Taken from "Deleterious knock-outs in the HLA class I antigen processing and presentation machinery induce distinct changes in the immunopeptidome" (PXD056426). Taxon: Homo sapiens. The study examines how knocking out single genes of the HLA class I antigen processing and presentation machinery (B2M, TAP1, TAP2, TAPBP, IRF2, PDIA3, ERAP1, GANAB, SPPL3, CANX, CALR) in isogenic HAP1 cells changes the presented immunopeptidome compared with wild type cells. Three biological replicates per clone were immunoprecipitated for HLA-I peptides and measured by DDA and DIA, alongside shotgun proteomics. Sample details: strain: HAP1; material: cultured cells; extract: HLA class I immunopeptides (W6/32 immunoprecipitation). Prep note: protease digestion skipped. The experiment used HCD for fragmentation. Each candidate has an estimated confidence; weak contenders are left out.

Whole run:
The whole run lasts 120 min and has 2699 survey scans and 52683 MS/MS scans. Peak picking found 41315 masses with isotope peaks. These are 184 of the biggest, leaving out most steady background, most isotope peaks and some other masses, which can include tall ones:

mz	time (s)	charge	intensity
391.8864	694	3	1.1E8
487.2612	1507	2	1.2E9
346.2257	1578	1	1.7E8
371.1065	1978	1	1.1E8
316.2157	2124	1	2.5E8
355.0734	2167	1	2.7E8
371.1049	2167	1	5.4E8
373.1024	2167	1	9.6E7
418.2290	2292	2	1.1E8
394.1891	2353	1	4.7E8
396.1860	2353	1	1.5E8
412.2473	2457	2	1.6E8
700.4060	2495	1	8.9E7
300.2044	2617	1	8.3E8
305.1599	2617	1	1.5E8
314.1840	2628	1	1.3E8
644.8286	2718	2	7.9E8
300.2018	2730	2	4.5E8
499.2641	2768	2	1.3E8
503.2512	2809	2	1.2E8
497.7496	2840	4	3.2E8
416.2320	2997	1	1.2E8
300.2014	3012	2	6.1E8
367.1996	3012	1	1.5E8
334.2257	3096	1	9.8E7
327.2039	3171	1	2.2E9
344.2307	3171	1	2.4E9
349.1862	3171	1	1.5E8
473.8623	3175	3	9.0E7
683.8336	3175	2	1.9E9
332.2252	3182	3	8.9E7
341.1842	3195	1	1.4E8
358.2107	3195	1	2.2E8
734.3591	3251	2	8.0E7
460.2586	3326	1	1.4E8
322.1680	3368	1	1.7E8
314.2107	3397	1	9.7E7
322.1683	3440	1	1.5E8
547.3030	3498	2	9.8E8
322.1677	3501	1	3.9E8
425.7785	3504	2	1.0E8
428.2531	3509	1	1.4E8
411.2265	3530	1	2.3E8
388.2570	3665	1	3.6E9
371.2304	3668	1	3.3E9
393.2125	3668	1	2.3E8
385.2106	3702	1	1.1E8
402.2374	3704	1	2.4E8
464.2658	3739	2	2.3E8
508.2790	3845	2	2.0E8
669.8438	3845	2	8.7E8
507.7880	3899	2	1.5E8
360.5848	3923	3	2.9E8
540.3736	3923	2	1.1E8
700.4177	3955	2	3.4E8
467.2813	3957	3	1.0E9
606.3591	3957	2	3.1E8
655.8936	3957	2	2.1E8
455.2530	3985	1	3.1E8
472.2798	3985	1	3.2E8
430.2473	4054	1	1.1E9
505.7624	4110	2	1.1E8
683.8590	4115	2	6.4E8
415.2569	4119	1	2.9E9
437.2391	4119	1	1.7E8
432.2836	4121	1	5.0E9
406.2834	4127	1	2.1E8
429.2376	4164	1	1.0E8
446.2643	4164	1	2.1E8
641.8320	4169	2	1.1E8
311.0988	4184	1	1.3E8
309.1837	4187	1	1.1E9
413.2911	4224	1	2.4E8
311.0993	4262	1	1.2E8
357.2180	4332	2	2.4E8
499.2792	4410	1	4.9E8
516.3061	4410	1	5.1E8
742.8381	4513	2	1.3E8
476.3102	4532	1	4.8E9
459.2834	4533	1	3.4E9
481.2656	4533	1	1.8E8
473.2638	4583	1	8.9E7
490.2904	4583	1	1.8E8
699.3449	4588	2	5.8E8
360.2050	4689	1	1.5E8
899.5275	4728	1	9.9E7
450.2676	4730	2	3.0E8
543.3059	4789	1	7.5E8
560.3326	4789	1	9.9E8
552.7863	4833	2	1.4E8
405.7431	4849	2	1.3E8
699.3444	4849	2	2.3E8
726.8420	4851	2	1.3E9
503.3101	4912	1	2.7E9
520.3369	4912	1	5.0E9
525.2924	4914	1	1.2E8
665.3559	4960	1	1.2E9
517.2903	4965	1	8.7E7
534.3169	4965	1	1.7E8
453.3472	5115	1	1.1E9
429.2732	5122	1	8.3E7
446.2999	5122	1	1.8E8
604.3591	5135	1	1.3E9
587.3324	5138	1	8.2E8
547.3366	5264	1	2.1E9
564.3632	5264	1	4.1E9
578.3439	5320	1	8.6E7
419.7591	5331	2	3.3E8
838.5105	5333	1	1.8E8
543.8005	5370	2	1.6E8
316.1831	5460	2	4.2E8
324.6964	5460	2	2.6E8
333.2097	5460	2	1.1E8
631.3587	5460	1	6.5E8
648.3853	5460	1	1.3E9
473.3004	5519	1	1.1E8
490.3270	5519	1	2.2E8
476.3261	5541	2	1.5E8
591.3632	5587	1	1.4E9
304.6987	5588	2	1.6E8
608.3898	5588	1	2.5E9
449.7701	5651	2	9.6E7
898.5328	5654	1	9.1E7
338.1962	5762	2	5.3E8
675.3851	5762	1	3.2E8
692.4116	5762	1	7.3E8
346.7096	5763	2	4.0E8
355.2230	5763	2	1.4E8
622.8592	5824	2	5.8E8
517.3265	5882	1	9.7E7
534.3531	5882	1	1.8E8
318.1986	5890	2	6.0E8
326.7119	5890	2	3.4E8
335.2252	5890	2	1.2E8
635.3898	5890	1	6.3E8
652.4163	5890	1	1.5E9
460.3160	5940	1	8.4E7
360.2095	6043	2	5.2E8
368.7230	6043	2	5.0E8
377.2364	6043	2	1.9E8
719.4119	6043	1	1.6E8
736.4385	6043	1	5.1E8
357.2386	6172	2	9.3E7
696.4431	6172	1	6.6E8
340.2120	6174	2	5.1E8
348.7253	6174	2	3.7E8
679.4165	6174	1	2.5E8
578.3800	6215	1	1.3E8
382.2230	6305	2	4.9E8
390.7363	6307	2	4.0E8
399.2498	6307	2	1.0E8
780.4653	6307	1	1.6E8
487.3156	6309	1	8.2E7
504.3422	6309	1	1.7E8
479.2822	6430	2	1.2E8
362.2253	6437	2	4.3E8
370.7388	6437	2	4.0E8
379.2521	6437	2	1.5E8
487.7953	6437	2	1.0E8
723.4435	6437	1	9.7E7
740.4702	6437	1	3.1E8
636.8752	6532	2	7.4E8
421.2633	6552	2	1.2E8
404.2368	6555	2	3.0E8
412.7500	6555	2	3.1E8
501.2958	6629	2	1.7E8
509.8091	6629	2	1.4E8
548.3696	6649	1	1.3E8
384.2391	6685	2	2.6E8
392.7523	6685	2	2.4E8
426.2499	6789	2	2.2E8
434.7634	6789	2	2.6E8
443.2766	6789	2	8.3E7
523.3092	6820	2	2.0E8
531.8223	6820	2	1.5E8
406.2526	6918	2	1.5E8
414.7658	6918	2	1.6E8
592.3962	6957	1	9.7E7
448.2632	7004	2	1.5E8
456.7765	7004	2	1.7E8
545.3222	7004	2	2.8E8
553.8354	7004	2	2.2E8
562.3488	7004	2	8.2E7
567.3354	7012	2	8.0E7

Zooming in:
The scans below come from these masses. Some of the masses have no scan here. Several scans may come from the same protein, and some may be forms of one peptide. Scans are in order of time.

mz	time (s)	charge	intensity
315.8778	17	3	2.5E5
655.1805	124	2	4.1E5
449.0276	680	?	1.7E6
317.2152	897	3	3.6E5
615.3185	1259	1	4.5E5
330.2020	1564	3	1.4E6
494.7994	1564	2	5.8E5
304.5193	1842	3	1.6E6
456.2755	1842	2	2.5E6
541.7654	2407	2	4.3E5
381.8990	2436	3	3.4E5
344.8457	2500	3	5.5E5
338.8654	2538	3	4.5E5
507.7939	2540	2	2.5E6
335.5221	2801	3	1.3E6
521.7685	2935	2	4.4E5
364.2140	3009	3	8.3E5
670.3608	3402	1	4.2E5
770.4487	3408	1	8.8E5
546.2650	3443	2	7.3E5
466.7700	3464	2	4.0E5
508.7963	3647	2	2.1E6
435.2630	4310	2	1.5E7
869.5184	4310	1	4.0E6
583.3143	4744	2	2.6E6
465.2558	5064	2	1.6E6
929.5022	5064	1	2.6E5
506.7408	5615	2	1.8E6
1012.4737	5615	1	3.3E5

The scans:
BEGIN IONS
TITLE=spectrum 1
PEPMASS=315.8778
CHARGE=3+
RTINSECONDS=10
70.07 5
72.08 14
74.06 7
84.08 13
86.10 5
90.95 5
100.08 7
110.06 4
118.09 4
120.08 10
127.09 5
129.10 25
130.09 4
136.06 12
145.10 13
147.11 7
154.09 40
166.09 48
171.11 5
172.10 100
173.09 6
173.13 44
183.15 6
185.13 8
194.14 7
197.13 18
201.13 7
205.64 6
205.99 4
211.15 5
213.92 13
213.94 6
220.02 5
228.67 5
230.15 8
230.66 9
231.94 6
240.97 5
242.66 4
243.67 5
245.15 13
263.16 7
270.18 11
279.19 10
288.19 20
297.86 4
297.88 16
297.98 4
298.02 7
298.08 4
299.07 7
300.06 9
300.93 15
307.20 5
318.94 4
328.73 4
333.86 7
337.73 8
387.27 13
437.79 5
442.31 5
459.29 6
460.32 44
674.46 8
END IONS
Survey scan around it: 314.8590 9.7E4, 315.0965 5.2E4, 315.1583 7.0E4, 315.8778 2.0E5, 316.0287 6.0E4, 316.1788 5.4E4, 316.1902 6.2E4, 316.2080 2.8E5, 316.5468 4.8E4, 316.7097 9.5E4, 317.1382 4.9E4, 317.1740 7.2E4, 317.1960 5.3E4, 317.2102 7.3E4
Fragment annotation:
147.11 y1 +K
74.06 y1++
674.46 y6
337.73 y6++
387.27 y7++ +V
437.79 y8++ +T
173.09 b2 +AT
129.10 y1-H2O
130.09 y1-NH3
201.13 y2-NH3
328.73 y6-H2O++
145.10 a2
72.08 V immonium
84.08 K-NH3 immonium
Top candidate: ATVTKKVAK - fairly confident
Protein: Histone H1.2 (H1-2, P16403)

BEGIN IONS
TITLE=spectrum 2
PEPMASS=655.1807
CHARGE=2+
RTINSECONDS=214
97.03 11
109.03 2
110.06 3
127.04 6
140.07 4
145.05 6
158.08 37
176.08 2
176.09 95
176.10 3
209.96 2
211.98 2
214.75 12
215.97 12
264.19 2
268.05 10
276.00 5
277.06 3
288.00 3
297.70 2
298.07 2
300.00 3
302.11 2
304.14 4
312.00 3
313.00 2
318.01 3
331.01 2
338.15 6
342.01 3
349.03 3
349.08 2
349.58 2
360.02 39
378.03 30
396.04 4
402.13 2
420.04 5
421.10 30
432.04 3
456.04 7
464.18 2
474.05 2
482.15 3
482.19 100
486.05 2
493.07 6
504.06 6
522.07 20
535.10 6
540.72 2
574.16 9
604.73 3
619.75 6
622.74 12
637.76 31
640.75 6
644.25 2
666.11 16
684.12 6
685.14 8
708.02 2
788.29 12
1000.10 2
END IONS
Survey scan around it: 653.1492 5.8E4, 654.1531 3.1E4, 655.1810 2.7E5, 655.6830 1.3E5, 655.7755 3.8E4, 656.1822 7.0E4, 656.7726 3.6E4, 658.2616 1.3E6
Fragment annotation: no assignments
Top candidate: unidentified

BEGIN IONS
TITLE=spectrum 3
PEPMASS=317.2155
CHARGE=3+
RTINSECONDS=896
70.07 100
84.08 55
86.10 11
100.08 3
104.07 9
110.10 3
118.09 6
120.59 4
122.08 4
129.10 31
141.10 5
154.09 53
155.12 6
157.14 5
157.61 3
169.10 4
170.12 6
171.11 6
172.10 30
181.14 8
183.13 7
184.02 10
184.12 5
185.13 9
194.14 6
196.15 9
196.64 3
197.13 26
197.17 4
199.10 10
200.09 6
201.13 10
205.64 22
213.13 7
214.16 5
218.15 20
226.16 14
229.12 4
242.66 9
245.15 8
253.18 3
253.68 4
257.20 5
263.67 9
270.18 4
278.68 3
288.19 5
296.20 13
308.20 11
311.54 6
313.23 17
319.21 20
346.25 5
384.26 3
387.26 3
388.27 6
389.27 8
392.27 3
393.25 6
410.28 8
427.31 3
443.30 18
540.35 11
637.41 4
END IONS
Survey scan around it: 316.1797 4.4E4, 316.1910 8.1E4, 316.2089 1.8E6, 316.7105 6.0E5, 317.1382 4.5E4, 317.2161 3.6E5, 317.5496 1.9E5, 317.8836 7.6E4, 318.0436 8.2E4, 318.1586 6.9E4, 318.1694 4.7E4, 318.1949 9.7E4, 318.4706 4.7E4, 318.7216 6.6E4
Fragment annotation:
218.15 y2 +KA
346.25 y3 +K
443.30 y4 +P
540.35 y5 +P
637.41 y6 +P
319.21 y6++
313.23 b3 +KLA
410.28 b4 +P
205.64 b4++
201.13 y2-NH3
296.20 b3-NH3
392.27 b4-H2O
393.25 b4-NH3
196.64 b4-H2O++
197.13 b4-NH3++
311.54 precursor-NH3+++
141.10 int AP-CO
157.14 int LA-CO
169.10 int AP
185.13 int LA
226.16 int PK
257.20 int KK
70.07 P immonium
84.08 K-NH3 immonium
86.10 L/I immonium
Top candidate: KLAPPPKKA - confident
Protein: Astrocytic phosphoprotein PEA-15 (PEA15, Q15121)

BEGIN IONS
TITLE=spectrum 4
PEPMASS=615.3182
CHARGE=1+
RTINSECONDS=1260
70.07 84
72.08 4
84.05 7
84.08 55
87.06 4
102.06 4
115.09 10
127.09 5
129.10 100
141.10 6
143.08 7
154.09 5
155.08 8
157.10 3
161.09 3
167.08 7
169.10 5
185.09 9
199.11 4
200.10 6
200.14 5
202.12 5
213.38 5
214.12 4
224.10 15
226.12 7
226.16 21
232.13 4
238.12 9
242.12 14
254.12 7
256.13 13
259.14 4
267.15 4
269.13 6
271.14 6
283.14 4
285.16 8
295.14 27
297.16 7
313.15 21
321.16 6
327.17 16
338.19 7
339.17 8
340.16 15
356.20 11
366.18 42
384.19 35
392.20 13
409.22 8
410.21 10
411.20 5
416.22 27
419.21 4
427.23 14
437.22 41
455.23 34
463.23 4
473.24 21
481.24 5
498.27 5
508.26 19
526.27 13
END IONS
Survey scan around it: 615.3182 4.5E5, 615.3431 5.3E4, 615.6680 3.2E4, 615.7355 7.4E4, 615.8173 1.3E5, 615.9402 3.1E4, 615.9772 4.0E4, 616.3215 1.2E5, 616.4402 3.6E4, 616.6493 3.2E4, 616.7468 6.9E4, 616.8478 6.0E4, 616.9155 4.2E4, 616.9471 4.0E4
Fragment annotation:
161.09 y2 +AA
232.13 y3 +A
155.08 b2 +PG
242.12 b3 +S
313.15 b4 +A
384.19 b5 +A
455.23 b6 +A
526.27 b7 +A
143.08 y2-H2O
285.16 y4-H2O
295.14 b4-H2O
366.18 b5-H2O
437.22 b6-H2O
508.26 b7-H2O
127.09 a2
214.12 a3
356.20 a5
427.23 a6
498.27 a7
70.07 P immonium
Top candidate: PGSAAAAA - tentative; or AAGPSAAA - doubtful; or PGASAAAA - doubtful
The fragments do not clearly separate these candidates.

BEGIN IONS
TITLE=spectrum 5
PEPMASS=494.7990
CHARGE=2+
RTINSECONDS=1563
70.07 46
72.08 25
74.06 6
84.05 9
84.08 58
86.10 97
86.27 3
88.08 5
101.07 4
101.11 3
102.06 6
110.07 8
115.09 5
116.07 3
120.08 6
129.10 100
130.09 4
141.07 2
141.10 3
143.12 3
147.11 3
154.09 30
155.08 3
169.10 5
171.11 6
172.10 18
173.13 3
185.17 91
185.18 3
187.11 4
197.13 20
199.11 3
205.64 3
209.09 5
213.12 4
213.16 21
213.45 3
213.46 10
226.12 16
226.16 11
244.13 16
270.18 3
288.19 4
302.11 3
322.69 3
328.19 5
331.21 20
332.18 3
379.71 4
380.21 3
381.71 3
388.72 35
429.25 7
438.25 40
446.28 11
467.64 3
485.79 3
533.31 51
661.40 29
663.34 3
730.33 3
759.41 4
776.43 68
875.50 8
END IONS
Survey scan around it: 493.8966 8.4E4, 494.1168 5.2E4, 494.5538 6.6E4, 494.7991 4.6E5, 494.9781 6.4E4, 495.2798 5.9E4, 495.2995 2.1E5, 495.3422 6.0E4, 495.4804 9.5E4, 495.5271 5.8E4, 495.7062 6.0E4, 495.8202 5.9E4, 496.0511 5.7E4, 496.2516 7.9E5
Fragment annotation:
446.28 y4
533.31 y5 +S
661.40 y6 +K
331.21 y6++
776.43 y7 +D
388.72 y7++
875.50 y8 +V
438.25 y8++
213.16 b2 +IV
328.19 b3 +D
429.25 b8++
322.69 y6-NH3++
759.41 y7-NH3
379.71 y7-H2O++
380.21 y7-NH3++
185.17 a2
485.79 precursor-H2O++
244.13 int DK
72.08 V immonium
74.06 T immonium
84.08 K-NH3 immonium
86.10 L/I immonium
101.11 K immonium
Top candidate: IVDKSGRTL - confident
Protein: Methionine synthase (MTR, Q99707)

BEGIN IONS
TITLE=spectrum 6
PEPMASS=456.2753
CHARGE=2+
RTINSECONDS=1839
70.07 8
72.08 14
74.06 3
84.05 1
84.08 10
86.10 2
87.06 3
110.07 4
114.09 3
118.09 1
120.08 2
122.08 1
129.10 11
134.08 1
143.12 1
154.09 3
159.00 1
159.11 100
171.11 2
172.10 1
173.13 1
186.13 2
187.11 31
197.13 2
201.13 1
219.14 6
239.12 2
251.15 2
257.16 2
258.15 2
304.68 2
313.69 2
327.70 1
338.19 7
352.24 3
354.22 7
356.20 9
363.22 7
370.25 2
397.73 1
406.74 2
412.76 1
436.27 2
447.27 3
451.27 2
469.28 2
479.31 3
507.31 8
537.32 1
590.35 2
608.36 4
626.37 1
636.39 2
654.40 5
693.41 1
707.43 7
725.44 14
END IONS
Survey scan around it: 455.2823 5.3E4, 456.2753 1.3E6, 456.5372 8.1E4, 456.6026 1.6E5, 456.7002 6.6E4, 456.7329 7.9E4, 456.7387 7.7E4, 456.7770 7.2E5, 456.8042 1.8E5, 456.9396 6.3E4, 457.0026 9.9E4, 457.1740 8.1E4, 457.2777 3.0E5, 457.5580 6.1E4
Fragment annotation:
118.09 y1 +V
219.14 y2 +T
356.20 y3 +H
469.28 y4 +I
654.40 y6 +GK
327.70 y6++
725.44 y7 +A
363.22 y7++
412.76 y8++ +V
187.11 b2 +SV
258.15 b3 +A
693.41 b7
397.73 b8++ +T
201.13 y2-H2O
338.19 y3-H2O
451.27 y4-H2O
636.39 y6-H2O
707.43 y7-H2O
354.22 y7-H2O++
159.11 a2
447.27 precursor-H2O++
143.12 int VA-CO
171.11 int VA
186.13 int GK
239.12 int HT
251.15 int IH
257.16 int AGK
370.25 int AGKI
436.27 int GKIH
72.08 V immonium
74.06 T immonium
84.08 K-NH3 immonium
86.10 L/I immonium
110.07 H immonium
Top candidate: SVAGKIHTV - confident
Protein: Stonin-1 (STON1, Q9Y6Q2)

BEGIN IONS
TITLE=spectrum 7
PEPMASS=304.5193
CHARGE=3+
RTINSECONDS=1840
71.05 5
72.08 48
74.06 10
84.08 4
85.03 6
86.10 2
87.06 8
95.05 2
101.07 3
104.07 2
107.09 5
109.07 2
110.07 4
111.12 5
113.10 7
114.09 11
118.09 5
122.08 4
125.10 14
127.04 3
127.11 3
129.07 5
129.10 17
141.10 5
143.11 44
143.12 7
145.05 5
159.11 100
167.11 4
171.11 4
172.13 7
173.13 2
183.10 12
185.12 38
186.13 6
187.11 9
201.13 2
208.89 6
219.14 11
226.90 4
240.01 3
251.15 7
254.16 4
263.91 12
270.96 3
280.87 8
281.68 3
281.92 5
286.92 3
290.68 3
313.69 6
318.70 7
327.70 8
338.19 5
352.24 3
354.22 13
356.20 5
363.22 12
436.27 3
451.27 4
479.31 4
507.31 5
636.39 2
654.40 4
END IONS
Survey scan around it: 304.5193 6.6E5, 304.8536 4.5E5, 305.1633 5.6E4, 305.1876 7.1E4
The same neutral mass as scan 6, at another charge and at about the same time. Recurring here: scan 6's b2, y1, y2, y3, y6, y6++ and y7++.
Fragment annotation:
118.09 y1 +V
219.14 y2 +T
356.20 y3 +H
654.40 y6 +GKI
327.70 y6++
363.22 y7++ +A
187.11 b2 +SV
201.13 y2-H2O
338.19 y3-H2O
451.27 y4-H2O
636.39 y6-H2O
318.70 y6-H2O++
354.22 y7-H2O++
159.11 a2
101.07 int AG-CO
129.07 int AG
143.12 int VA-CO
171.11 int VA
186.13 int GK
251.15 int IH
436.27 int GKIH
72.08 V immonium
74.06 T immonium
84.08 K-NH3 immonium
86.10 L/I immonium
110.07 H immonium
Top candidate: SVAGKIHTV - confident
Protein: Stonin-1 (STON1, Q9Y6Q2)

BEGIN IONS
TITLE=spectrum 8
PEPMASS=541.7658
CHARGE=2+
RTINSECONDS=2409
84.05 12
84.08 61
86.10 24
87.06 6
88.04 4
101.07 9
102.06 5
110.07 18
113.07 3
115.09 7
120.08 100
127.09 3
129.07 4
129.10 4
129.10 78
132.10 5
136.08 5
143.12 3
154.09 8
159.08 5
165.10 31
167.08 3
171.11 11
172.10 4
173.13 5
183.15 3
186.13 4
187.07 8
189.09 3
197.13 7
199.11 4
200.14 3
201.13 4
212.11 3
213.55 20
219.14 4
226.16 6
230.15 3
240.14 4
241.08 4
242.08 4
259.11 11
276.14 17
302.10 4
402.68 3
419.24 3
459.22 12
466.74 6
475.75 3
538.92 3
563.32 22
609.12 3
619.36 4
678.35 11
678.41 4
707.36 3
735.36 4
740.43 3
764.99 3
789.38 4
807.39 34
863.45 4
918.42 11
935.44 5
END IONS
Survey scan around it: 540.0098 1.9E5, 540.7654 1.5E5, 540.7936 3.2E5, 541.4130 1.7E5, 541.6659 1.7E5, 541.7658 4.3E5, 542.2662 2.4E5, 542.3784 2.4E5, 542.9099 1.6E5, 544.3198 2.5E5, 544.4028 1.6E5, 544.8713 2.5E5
Fragment annotation:
132.10 y1 +L
563.32 y5
678.35 y6 +D
807.39 y7 +E
935.44 y8 +Q
276.14 b2 +FQ
789.38 y7-H2O
918.42 y8-NH3
459.22 y8-H2O++
259.11 b2-NH3
84.05 E-H2O immonium
86.10 L/I immonium
88.04 D immonium
101.07 Q immonium
102.06 E immonium
120.08 F immonium
Top candidate: FQEDSRSTL - confident
Protein: Protein PRR14L (PRR14L, Q5THK1)

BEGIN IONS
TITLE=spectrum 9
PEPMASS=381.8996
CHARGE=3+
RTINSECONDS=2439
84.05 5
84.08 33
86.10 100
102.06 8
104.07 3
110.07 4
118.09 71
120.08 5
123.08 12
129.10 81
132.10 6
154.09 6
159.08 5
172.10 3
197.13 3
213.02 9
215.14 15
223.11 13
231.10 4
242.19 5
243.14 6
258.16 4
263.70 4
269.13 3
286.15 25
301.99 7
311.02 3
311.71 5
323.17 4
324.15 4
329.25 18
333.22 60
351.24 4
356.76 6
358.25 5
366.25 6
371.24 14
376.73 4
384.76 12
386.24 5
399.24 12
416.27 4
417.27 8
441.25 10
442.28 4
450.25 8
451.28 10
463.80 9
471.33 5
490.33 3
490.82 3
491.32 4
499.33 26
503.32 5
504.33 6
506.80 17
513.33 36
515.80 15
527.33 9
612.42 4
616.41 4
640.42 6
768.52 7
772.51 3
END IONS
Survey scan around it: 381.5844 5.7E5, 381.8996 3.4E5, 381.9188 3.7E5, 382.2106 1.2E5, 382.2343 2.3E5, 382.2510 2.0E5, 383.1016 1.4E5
Fragment annotation:
132.10 y1 +I
451.28 y7++
515.80 y8++ +E
243.14 b2 +LE
499.33 b4 +KK
768.52 b6 +LR
384.76 b6++
442.28 b7++ +D
506.80 b8++ +E
215.14 a2
471.33 a4
386.24 int EKK
84.05 E-H2O immonium
84.08 K-NH3 immonium
86.10 L/I immonium
102.06 E immonium
Top candidate: LEKKLRDEI - fairly confident; or LEKREKDLL - doubtful
The fragments do not clearly separate these candidates.
Protein: Stromal interaction molecule 1 (STIM1, Q13586)

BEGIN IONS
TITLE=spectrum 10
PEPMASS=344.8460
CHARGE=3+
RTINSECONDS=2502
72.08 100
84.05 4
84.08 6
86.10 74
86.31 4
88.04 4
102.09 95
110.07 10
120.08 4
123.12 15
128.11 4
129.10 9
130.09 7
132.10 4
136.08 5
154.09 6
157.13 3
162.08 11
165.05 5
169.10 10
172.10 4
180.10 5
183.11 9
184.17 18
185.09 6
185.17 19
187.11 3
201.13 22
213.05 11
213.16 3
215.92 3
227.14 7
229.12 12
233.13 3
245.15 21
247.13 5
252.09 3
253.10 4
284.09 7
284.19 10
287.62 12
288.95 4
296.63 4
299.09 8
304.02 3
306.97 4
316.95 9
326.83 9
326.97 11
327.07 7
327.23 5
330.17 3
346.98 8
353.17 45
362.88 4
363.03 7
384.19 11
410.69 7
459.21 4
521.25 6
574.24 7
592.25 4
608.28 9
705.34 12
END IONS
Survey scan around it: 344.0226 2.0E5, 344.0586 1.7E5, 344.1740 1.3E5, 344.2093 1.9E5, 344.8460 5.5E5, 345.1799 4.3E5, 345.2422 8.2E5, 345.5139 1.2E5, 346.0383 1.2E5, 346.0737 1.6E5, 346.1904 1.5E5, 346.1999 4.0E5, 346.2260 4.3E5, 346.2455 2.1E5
Fragment annotation:
132.10 y1 +I
247.13 y2 +D
384.19 y3 +H
521.25 y4 +H
608.28 y5 +S
705.34 y6 +P
353.17 y6++
410.69 y7++ +D
213.16 b2 +VL
229.12 y2-H2O
185.17 a2
185.09 int PS
253.10 int HD
459.21 int PSHH
574.24 int PSHHD
72.08 V immonium
86.10 L/I immonium
88.04 D immonium
110.07 H immonium
Top candidate: VLDPSHHDI - confident
Protein: Non-receptor tyrosine-protein kinase TYK2 (TYK2, P29597)

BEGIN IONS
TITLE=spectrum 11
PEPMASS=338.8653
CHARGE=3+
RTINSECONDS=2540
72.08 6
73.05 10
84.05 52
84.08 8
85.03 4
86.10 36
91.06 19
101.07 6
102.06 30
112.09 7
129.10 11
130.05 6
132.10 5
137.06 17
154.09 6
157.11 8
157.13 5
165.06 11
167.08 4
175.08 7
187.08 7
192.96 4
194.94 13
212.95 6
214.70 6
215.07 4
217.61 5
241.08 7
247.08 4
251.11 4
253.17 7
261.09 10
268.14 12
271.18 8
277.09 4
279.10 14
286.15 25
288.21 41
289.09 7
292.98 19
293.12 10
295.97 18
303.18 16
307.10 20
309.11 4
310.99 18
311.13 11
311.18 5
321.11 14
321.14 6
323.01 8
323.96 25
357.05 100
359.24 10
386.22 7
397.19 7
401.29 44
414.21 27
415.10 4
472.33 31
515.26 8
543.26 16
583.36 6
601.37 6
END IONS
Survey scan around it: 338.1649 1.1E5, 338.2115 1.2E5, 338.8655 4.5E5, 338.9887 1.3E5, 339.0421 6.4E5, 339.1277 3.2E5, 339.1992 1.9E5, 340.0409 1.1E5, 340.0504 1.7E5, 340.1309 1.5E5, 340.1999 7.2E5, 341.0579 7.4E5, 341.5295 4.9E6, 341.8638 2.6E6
Fragment annotation:
132.10 y1 +L
288.21 y2 +R
401.29 y3 +I
472.33 y4 +A
601.37 y5 +E
286.15 b2 +RE
414.21 b3 +Q
543.26 b4 +E
271.18 y2-NH3
583.36 y5-H2O
268.14 b2-H2O
397.19 b3-NH3
386.22 a3
515.26 a4
84.05 E-H2O immonium
86.10 L/I immonium
101.07 Q immonium
102.06 E immonium
112.09 R-NH3 immonium
Top candidate: REQEAIRL - fairly confident; or REQELALR - doubtful
The fragments do not clearly separate these candidates.
Protein: Muskelin (MKLN1, Q9UL63)

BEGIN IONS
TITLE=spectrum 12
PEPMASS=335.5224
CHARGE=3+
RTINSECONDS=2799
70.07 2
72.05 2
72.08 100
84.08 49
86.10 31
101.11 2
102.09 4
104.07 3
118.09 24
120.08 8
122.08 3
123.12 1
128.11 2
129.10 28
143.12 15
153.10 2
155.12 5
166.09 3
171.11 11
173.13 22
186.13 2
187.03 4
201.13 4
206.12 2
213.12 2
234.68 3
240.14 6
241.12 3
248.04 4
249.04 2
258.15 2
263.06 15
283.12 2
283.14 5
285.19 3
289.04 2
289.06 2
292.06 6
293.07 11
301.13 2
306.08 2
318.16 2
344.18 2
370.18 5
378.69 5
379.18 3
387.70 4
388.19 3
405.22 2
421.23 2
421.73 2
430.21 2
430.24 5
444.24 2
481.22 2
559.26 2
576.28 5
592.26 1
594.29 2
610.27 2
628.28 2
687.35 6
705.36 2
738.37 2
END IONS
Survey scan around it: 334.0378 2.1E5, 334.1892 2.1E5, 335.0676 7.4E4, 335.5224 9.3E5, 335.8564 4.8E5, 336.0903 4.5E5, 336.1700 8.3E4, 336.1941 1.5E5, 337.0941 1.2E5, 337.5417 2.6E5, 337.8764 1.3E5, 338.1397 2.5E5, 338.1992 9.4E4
Fragment annotation:
118.09 y1 +V
171.11 b2 +GL
687.35 b7
153.10 b2-H2O
143.12 a2
173.13 int SL-CO
201.13 int SL
240.14 int LGS-H2O
258.15 int LGS
72.08 V immonium
86.10 L/I immonium
Top candidate: GLTNMLGSLV - tentative; or KGNFTLPEV - doubtful
The fragments do not clearly separate these candidates.
Protein: Sodium-independent sulfate anion transporter (SLC26A11, Q86WA9), if the peptide is right

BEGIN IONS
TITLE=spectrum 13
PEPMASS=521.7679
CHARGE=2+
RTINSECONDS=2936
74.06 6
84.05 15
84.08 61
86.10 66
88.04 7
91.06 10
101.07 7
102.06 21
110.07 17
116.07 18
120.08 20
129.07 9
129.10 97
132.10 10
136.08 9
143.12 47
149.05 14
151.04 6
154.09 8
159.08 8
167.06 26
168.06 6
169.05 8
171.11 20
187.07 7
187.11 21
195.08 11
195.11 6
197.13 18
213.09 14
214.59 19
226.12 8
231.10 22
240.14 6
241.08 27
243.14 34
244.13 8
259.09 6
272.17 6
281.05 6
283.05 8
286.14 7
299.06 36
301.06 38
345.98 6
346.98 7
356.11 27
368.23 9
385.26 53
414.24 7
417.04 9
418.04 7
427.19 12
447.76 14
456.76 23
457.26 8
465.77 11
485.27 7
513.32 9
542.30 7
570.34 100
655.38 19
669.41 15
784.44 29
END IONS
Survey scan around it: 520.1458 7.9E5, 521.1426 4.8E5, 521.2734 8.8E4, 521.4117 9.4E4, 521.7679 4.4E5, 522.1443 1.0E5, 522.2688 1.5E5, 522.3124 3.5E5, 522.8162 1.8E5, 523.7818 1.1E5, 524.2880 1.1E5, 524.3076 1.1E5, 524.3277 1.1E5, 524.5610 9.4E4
Fragment annotation:
132.10 y1 +L
385.26 y3 +PR
513.32 y4 +Q
570.34 y5 +G
669.41 y6 +V
784.44 y7 +D
259.09 b2 +EE
368.23 y3-NH3
241.08 b2-H2O
356.11 b3-H2O
102.06 a1
231.10 a2
84.05 E-H2O immonium
86.10 L/I immonium
88.04 D immonium
101.07 Q immonium
Top candidate: EEDVGQPRL - confident
Protein: Diphosphomevalonate decarboxylase (MVD, P53602)

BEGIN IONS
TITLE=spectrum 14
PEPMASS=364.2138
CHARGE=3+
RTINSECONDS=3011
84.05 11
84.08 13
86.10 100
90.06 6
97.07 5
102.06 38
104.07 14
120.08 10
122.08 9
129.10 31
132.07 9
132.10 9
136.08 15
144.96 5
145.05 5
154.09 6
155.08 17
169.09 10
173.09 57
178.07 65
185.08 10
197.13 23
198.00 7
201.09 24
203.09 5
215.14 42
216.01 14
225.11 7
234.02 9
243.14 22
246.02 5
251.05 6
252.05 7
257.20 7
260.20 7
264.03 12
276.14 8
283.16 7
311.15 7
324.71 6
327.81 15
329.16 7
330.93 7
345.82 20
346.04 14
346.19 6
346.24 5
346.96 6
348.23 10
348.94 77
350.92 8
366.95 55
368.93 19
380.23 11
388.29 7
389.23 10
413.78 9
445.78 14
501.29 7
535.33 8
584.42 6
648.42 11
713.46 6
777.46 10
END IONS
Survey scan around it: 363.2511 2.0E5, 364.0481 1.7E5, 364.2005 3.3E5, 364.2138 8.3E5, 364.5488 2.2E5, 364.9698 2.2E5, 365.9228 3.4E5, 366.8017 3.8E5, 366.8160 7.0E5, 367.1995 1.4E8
Fragment annotation:
132.10 y1 +L
260.20 y2 +K
388.29 y3 +K
535.33 y4 +M(ox)
648.42 y5 +I
324.71 y5++
777.46 y6 +E
389.23 y6++
445.78 y7++ +I
201.09 b2 +AE
584.42 y5-CH4SO
713.46 y6-CH4SO
380.23 y6-H2O++
413.78 y7-CH4SO++
501.29 y8-H2O++
173.09 a2
84.05 E-H2O immonium
84.08 K-NH3 immonium
86.10 L/I immonium
102.06 E immonium
Top candidate: AEIEIM(ox)KKL - confident
Protein: Insulin-like growth factor 2 mRNA-binding protein 2 (IGF2BP2, Q9Y6M1)

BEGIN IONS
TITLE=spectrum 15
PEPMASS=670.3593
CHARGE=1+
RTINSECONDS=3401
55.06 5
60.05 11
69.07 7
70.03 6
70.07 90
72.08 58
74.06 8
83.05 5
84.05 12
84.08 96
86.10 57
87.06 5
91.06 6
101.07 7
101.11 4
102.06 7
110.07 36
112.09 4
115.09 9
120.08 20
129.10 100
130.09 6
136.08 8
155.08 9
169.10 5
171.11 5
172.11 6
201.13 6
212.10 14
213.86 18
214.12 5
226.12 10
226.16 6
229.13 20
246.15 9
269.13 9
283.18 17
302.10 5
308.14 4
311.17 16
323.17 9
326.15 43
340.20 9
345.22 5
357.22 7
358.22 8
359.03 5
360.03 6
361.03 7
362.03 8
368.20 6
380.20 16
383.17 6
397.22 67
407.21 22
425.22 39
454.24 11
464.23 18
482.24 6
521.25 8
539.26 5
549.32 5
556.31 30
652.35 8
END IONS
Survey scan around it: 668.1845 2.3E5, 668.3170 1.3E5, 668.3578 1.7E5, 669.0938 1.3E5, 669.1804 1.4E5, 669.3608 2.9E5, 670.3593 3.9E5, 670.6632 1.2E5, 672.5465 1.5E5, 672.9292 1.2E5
Fragment annotation:
246.15 y3 +GGL
345.22 y4 +V
556.31 y7 +PGG
212.10 b3 +GGP
269.13 b4 +G
326.15 b5 +G
425.22 b6 +V
482.24 b7 +G
539.26 b8 +G
171.11 y2-H2O
308.14 b5-H2O
407.21 b6-H2O
464.23 b7-H2O
521.25 b8-H2O
87.06 a2
397.22 a6
454.24 a7
652.35 precursor-H2O
214.12 int GGV
311.17 int PGGV
368.20 int PGGVG
70.07 P immonium
72.08 V immonium
86.10 L/I immonium
Top candidate: GGPGGVGGL - fairly confident
Protein: Keratin, type II cytoskeletal 2 epidermal (KRT2, P35908) (or a close relative), a common contaminant

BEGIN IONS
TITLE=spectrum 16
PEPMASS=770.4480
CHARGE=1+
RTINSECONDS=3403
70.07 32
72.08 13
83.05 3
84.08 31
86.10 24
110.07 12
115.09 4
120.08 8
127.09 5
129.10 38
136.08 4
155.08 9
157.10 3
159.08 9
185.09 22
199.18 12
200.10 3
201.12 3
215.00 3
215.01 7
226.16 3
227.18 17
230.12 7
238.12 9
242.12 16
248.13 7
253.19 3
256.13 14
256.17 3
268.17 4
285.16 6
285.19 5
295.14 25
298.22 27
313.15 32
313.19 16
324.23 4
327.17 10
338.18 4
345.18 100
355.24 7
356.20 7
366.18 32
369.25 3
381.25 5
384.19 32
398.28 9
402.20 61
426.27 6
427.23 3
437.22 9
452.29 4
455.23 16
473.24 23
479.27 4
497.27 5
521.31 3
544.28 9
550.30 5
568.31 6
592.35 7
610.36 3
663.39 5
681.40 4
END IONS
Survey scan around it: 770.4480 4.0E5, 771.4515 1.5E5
Fragment annotation:
248.13 y3 +SAA
345.18 y4 +P
402.20 y5 +G
473.24 y6 +A
544.28 y7 +A
227.18 b2 +LL
298.22 b3 +A
369.25 b4 +A
426.27 b5 +G
610.36 b7 +PS
681.40 b8 +A
230.12 y3-H2O
327.17 y4-H2O
384.19 y5-H2O
455.23 y6-H2O
592.35 b7-H2O
663.39 b8-H2O
199.18 a2
398.28 a5
127.09 int GP-CO
155.08 int GP
157.10 int PS-CO
159.08 int SA
185.09 int PS
200.10 int AAG
238.12 int PSA-H2O
242.12 int GPS
256.13 int PSA
256.17 int LAA
313.15 int AGPS
313.19 int LAAG
70.07 P immonium
86.10 L/I immonium
Top candidate: LLAAGPSAA - confident
Protein: Nuclear pore membrane glycoprotein 210 (NUP210, Q8TEM1)

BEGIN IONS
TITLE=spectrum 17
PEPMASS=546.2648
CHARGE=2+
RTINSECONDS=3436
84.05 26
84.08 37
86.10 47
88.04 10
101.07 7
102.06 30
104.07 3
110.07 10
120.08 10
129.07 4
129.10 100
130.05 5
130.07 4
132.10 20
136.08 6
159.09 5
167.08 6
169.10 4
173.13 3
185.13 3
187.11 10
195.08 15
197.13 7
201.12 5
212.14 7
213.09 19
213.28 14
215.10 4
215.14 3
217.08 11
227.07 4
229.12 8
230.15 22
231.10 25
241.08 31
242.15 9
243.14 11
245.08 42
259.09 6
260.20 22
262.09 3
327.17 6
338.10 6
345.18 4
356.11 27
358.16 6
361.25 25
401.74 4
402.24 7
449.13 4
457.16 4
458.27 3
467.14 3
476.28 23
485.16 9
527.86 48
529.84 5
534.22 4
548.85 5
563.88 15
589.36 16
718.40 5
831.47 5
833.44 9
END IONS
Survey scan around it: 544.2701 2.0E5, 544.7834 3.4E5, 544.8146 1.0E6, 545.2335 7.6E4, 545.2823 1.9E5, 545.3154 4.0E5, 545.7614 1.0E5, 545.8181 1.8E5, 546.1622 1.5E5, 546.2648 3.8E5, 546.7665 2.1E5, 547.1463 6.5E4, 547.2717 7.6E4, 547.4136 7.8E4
Fragment annotation:
132.10 y1 +L
260.20 y2 +K
361.25 y3 +T
476.28 y4 +D
589.36 y5 +L
718.40 y6 +E
833.44 y7 +D
259.09 b2 +EE
458.27 y4-H2O
241.08 b2-H2O
356.11 b3-H2O
485.16 b4-H2O
102.06 a1
231.10 a2
327.17 int DTK-H2O
345.18 int DTK
358.16 int DEL
84.05 E-H2O immonium
84.08 K-NH3 immonium
86.10 L/I immonium
88.04 D immonium
Top candidate: EEDELDTKL - confident
Protein: Astrocytic phosphoprotein PEA-15 (PEA15, Q15121)

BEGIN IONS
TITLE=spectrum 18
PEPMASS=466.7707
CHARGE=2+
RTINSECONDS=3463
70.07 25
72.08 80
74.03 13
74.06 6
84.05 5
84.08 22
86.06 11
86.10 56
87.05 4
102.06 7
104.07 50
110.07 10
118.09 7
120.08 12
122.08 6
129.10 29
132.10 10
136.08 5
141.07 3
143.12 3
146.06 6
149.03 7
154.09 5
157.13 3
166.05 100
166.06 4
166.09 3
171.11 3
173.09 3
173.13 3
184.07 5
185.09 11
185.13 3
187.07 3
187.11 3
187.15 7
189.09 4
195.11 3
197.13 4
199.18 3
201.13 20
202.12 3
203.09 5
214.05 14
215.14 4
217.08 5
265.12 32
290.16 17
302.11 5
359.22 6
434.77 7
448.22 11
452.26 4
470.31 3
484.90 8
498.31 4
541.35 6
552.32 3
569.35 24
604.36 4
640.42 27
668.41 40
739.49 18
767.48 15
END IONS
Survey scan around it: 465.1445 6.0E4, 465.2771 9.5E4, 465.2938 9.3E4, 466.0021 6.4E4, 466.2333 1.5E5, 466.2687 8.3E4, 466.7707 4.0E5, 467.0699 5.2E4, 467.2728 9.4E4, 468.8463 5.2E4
Fragment annotation:
166.05 y1 +M(ox)
265.12 y2 +V
498.31 b4
569.35 b5 +A
668.41 b6 +V
767.48 b7 +V
201.13 y2-CH4SO
552.32 b5-NH3
470.31 a4
541.35 a5
640.42 a6
739.49 a7
434.77 precursor-CH4SO++
143.12 int AV-CO
157.13 int IA-CO
171.11 int AV
185.13 int IA
72.08 V immonium
84.05 E-H2O immonium
86.10 L/I immonium
102.06 E immonium
Top candidate: REVIAVVM(ox) - confident
Protein: Protein FAM83D (FAM83D, Q9H4H8)

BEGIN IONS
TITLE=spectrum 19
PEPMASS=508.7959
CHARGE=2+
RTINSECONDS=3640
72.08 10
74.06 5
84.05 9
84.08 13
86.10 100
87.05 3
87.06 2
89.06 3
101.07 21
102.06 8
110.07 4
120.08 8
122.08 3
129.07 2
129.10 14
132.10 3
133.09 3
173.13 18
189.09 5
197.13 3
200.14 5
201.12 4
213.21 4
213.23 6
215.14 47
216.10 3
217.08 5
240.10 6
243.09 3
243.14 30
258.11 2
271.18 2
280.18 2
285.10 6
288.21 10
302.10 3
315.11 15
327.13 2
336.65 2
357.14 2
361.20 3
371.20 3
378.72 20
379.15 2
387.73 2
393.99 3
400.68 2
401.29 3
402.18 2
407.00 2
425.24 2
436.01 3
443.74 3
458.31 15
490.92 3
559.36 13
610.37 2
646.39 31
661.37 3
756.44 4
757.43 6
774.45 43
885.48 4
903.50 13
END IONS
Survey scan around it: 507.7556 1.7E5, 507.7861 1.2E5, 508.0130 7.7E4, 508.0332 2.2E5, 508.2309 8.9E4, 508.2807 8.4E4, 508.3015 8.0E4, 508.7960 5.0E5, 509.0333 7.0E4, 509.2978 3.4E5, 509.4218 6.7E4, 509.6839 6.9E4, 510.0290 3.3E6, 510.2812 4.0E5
Fragment annotation:
132.10 y1 +L
288.21 y2 +R
401.29 y3 +I
458.31 y4 +G
559.36 y5 +T
280.18 y5++
646.39 y6 +S
774.45 y7 +Q
387.73 y7++
903.50 y8 +E
243.14 b2 +IE
371.20 b3 +Q
885.48 b8
271.18 y2-NH3
756.44 y7-H2O
757.43 y7-NH3
378.72 y7-H2O++
443.74 y8-NH3++
215.14 a2
189.09 int ST
216.10 int QS
240.10 int EQ-H2O
258.11 int EQ
74.06 T immonium
84.05 E-H2O immonium
86.10 L/I immonium
101.07 Q immonium
102.06 E immonium
Top candidate: IEQSTGIRL - confident
Protein: Methionine synthase (MTR, Q99707)

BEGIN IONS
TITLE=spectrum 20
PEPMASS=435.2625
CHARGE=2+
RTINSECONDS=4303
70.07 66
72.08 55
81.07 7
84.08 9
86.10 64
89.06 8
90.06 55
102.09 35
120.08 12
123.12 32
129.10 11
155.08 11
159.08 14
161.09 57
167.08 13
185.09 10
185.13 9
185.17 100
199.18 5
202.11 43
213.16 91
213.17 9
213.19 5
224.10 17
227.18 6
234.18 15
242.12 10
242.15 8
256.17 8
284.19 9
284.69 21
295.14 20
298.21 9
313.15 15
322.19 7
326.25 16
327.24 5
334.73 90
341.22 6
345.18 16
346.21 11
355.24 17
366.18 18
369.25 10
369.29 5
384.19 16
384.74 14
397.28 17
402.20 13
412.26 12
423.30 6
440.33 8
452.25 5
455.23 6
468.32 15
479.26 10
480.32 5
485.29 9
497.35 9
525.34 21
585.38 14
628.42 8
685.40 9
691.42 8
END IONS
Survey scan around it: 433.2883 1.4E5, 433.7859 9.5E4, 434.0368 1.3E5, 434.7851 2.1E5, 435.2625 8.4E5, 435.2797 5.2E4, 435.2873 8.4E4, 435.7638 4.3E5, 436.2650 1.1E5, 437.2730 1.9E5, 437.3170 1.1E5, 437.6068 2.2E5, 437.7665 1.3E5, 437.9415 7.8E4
Against scan 16, this peptide measures about 99.07 Da heavier. Shared peaks include that scan's y4 and y5. Shifted by that mass: scan 16's b2 to 326.25 (b3 here), b3 to 397.28 (b4 here), b4 to 468.32 (b5 here), b5 to 525.34 (b6 here).
Fragment annotation:
90.06 y1 +A
161.09 y2 +A
345.18 y4 +PS
402.20 y5 +G
213.16 b2 +VL
326.25 b3 +L
397.28 b4 +A
468.32 b5 +A
525.34 b6 +G
384.19 y5-H2O
455.23 y6-H2O
691.42 b8-H2O
185.17 a2
369.29 a4
440.33 a5
497.35 a6
155.08 int GP
159.08 int SA
167.08 int PS-H2O
185.09 int PS
185.13 int LA
199.18 int LL-CO
224.10 int GPS-H2O
227.18 int LL
242.12 int GPS
256.17 int LAA
298.21 int LLA
313.15 int AGPS
369.25 int LLAA
70.07 P immonium
72.08 V immonium
86.10 L/I immonium
Top candidate: VLLAAGPSAA - confident
Protein: Nuclear pore membrane glycoprotein 210 (NUP210, Q8TEM1)

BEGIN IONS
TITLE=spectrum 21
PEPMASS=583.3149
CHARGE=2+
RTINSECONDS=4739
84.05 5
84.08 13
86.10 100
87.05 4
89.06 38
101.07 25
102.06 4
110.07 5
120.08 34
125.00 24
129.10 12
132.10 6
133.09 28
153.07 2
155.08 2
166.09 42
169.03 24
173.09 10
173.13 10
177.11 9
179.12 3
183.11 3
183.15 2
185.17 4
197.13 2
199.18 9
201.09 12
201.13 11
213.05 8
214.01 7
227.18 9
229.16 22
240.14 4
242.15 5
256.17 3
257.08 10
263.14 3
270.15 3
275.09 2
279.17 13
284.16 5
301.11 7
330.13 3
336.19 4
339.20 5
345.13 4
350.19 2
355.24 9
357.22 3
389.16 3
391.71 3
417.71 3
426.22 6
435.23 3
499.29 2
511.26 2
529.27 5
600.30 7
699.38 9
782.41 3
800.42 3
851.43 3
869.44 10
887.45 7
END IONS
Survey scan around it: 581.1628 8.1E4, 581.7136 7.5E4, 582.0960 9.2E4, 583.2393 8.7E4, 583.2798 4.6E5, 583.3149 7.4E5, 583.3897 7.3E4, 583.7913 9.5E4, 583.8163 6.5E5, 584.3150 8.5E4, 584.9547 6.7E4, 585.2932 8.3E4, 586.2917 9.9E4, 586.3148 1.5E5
Fragment annotation:
166.09 y1 +F
279.17 y2 +L
201.09 b2 +AE
330.13 b3 +E
529.27 b5 +KA
600.30 b6 +A
699.38 b7 +V
350.19 b7++
800.42 b8 +T
887.45 b9 +S
511.26 b5-H2O
782.41 b8-H2O
391.71 b8-H2O++
869.44 b9-H2O
435.23 b9-H2O++
173.09 a2
173.13 int VT-CO
183.11 int VT-H2O
201.13 int VT
242.15 int AAV
84.05 E-H2O immonium
84.08 K-NH3 immonium
86.10 L/I immonium
102.06 E immonium
120.08 F immonium
Top candidate: AEEKAAVTSLF - confident
Protein: Hemoglobin fetal subunit beta (P02081, Bos taurus) (or a close relative), a common contaminant

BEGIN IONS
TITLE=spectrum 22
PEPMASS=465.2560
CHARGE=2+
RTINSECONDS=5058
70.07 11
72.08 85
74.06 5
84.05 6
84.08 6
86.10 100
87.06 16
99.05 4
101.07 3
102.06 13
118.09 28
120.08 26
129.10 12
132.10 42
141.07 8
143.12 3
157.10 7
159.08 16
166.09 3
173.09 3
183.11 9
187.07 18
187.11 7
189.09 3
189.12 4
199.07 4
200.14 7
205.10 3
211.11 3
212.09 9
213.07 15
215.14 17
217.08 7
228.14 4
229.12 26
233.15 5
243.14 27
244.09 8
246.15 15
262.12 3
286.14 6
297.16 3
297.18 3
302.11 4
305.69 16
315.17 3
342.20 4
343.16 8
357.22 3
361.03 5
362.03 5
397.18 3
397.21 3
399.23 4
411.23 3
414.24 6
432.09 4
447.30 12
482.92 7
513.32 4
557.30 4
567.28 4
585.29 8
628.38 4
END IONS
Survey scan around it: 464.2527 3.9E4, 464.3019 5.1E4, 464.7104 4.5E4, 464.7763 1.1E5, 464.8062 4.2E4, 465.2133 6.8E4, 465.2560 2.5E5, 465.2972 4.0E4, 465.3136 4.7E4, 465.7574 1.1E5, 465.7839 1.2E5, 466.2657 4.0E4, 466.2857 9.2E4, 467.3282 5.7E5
Fragment annotation:
132.10 y1 +L
246.15 y2 +N
243.14 b2 +IE
342.20 b3 +V
399.23 b4 +G
585.29 b6 +EG
228.14 y2-H2O
229.12 y2-NH3
567.28 b6-H2O
215.14 a2
557.30 a6
129.10 int VG-CO
157.10 int VG
159.08 int GE-CO
187.07 int GE
244.09 int GEG
286.14 int EVG
343.16 int VGEG
72.08 V immonium
84.05 E-H2O immonium
86.10 L/I immonium
87.06 N immonium
102.06 E immonium
Top candidate: IEVGEGVNL - confident
Protein: Paraneoplastic antigen-like protein 8A (PNMA8A, Q86V59)

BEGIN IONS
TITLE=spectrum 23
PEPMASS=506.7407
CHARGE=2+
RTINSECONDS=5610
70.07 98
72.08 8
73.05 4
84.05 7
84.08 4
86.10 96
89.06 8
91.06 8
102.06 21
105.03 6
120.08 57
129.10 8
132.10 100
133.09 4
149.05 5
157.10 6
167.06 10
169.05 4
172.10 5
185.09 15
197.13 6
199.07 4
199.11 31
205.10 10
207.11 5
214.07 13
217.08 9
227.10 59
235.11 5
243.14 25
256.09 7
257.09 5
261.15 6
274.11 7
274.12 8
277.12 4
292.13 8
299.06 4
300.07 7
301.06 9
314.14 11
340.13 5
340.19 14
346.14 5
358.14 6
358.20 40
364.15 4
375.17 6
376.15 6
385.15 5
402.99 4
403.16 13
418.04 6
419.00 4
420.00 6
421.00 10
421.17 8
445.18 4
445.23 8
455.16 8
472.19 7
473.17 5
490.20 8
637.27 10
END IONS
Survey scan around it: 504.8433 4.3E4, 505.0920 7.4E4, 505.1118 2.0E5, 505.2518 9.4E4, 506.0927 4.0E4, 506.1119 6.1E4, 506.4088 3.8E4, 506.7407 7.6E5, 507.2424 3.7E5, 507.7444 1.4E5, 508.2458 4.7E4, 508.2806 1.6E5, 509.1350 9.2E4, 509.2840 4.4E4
Fragment annotation:
132.10 y1 +L
261.15 y2 +E
358.20 y3 +P
445.23 y4 +S
205.10 b2 +FG
292.13 b3 +S
421.17 b4 +E
243.14 y2-H2O
340.19 y3-H2O
274.12 b3-H2O
403.16 b4-H2O
637.27 b6-H2O
157.10 int SP-CO
185.09 int SP
199.07 int SE-H2O
199.11 int PE-CO
207.11 int FS-CO
217.08 int SE
227.10 int PE
235.11 int FS
256.09 int GSE-H2O
274.11 int GSE
277.12 int EF
314.14 int SPE
346.14 int SEF-H2O
364.15 int SEF
70.07 P immonium
84.05 E-H2O immonium
86.10 L/I immonium
102.06 E immonium
120.08 F immonium
Top candidate: FGSEFSPEL - confident
Protein: Hemoglobin fetal subunit beta (P02081, Bos taurus) (or a close relative), a common contaminant

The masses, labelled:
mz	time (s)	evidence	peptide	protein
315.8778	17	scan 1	ATVTKKVAK	H1-2
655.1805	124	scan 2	not assigned	-
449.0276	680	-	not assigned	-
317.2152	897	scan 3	KLAPPPKKA	PEA15
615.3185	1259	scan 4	PGSAAAAA (uncertain)	-
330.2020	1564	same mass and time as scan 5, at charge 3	IVDKSGRTL	MTR
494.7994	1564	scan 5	IVDKSGRTL	MTR
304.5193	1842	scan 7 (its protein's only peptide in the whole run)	SVAGKIHTV	STON1 (rests on one peptide)
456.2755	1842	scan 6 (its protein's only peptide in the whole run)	SVAGKIHTV	STON1 (rests on one peptide)
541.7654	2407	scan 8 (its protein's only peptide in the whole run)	FQEDSRSTL	PRR14L (rests on one peptide)
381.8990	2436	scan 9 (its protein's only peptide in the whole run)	LEKKLRDEI	STIM1 (rests on one peptide)
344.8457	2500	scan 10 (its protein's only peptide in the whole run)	VLDPSHHDI	TYK2 (rests on one peptide)
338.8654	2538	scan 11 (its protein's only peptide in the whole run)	REQEAIRL	MKLN1 (rests on one peptide)
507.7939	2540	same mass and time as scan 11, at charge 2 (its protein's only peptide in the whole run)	REQEAIRL	MKLN1 (rests on one peptide)
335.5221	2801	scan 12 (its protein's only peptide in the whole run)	GLTNMLGSLV (uncertain)	SLC26A11, if the peptide is right (rests on one peptide)
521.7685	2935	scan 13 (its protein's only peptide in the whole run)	EEDVGQPRL	MVD (rests on one peptide)
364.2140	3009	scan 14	AEIEIM(ox)KKL	IGF2BP2
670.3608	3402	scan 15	GGPGGVGGL	KRT2 (or a close relative), a contaminant
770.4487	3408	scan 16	LLAAGPSAA	NUP210
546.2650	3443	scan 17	EEDELDTKL	PEA15
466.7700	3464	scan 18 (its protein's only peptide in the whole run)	REVIAVVM(ox)	FAM83D (rests on one peptide)
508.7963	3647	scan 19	IEQSTGIRL	MTR
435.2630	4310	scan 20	VLLAAGPSAA	NUP210
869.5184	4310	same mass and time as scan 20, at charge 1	VLLAAGPSAA	NUP210
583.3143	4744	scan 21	AEEKAAVTSLF	Hemoglobin fetal subunit beta (P02081) of Bos taurus (or a close relative), a contaminant
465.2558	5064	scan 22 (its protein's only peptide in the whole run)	IEVGEGVNL	PNMA8A (rests on one peptide)
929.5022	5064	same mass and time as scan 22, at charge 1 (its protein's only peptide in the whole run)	IEVGEGVNL	PNMA8A (rests on one peptide)
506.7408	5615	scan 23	FGSEFSPEL	Hemoglobin fetal subunit beta (P02081) of Bos taurus (or a close relative), a contaminant
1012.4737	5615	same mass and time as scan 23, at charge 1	FGSEFSPEL	Hemoglobin fetal subunit beta (P02081) of Bos taurus (or a close relative), a contaminant

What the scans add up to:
- Scans 3 and 17: 2 peptides of Astrocytic phosphoprotein PEA-15 (PEA15, Q15121). These scans cover residues 91-99 and 122-130 of its 130 residues.
- Scans 5 and 19: 2 peptides of Methionine synthase (MTR, Q99707). These scans cover residues 228-236 and 1195-1203 of its 1265 residues.
- Scans 16 and 20: 2 peptides of Nuclear pore membrane glycoprotein 210 (NUP210, Q8TEM1). These scans cover residues 15-24 of its 1887 residues.
- Scans 21 and 23: 2 peptides of Hemoglobin fetal subunit beta (P02081, Bos taurus), a common contaminant. These scans cover residues 4-14 and 117-125 of its 145 residues.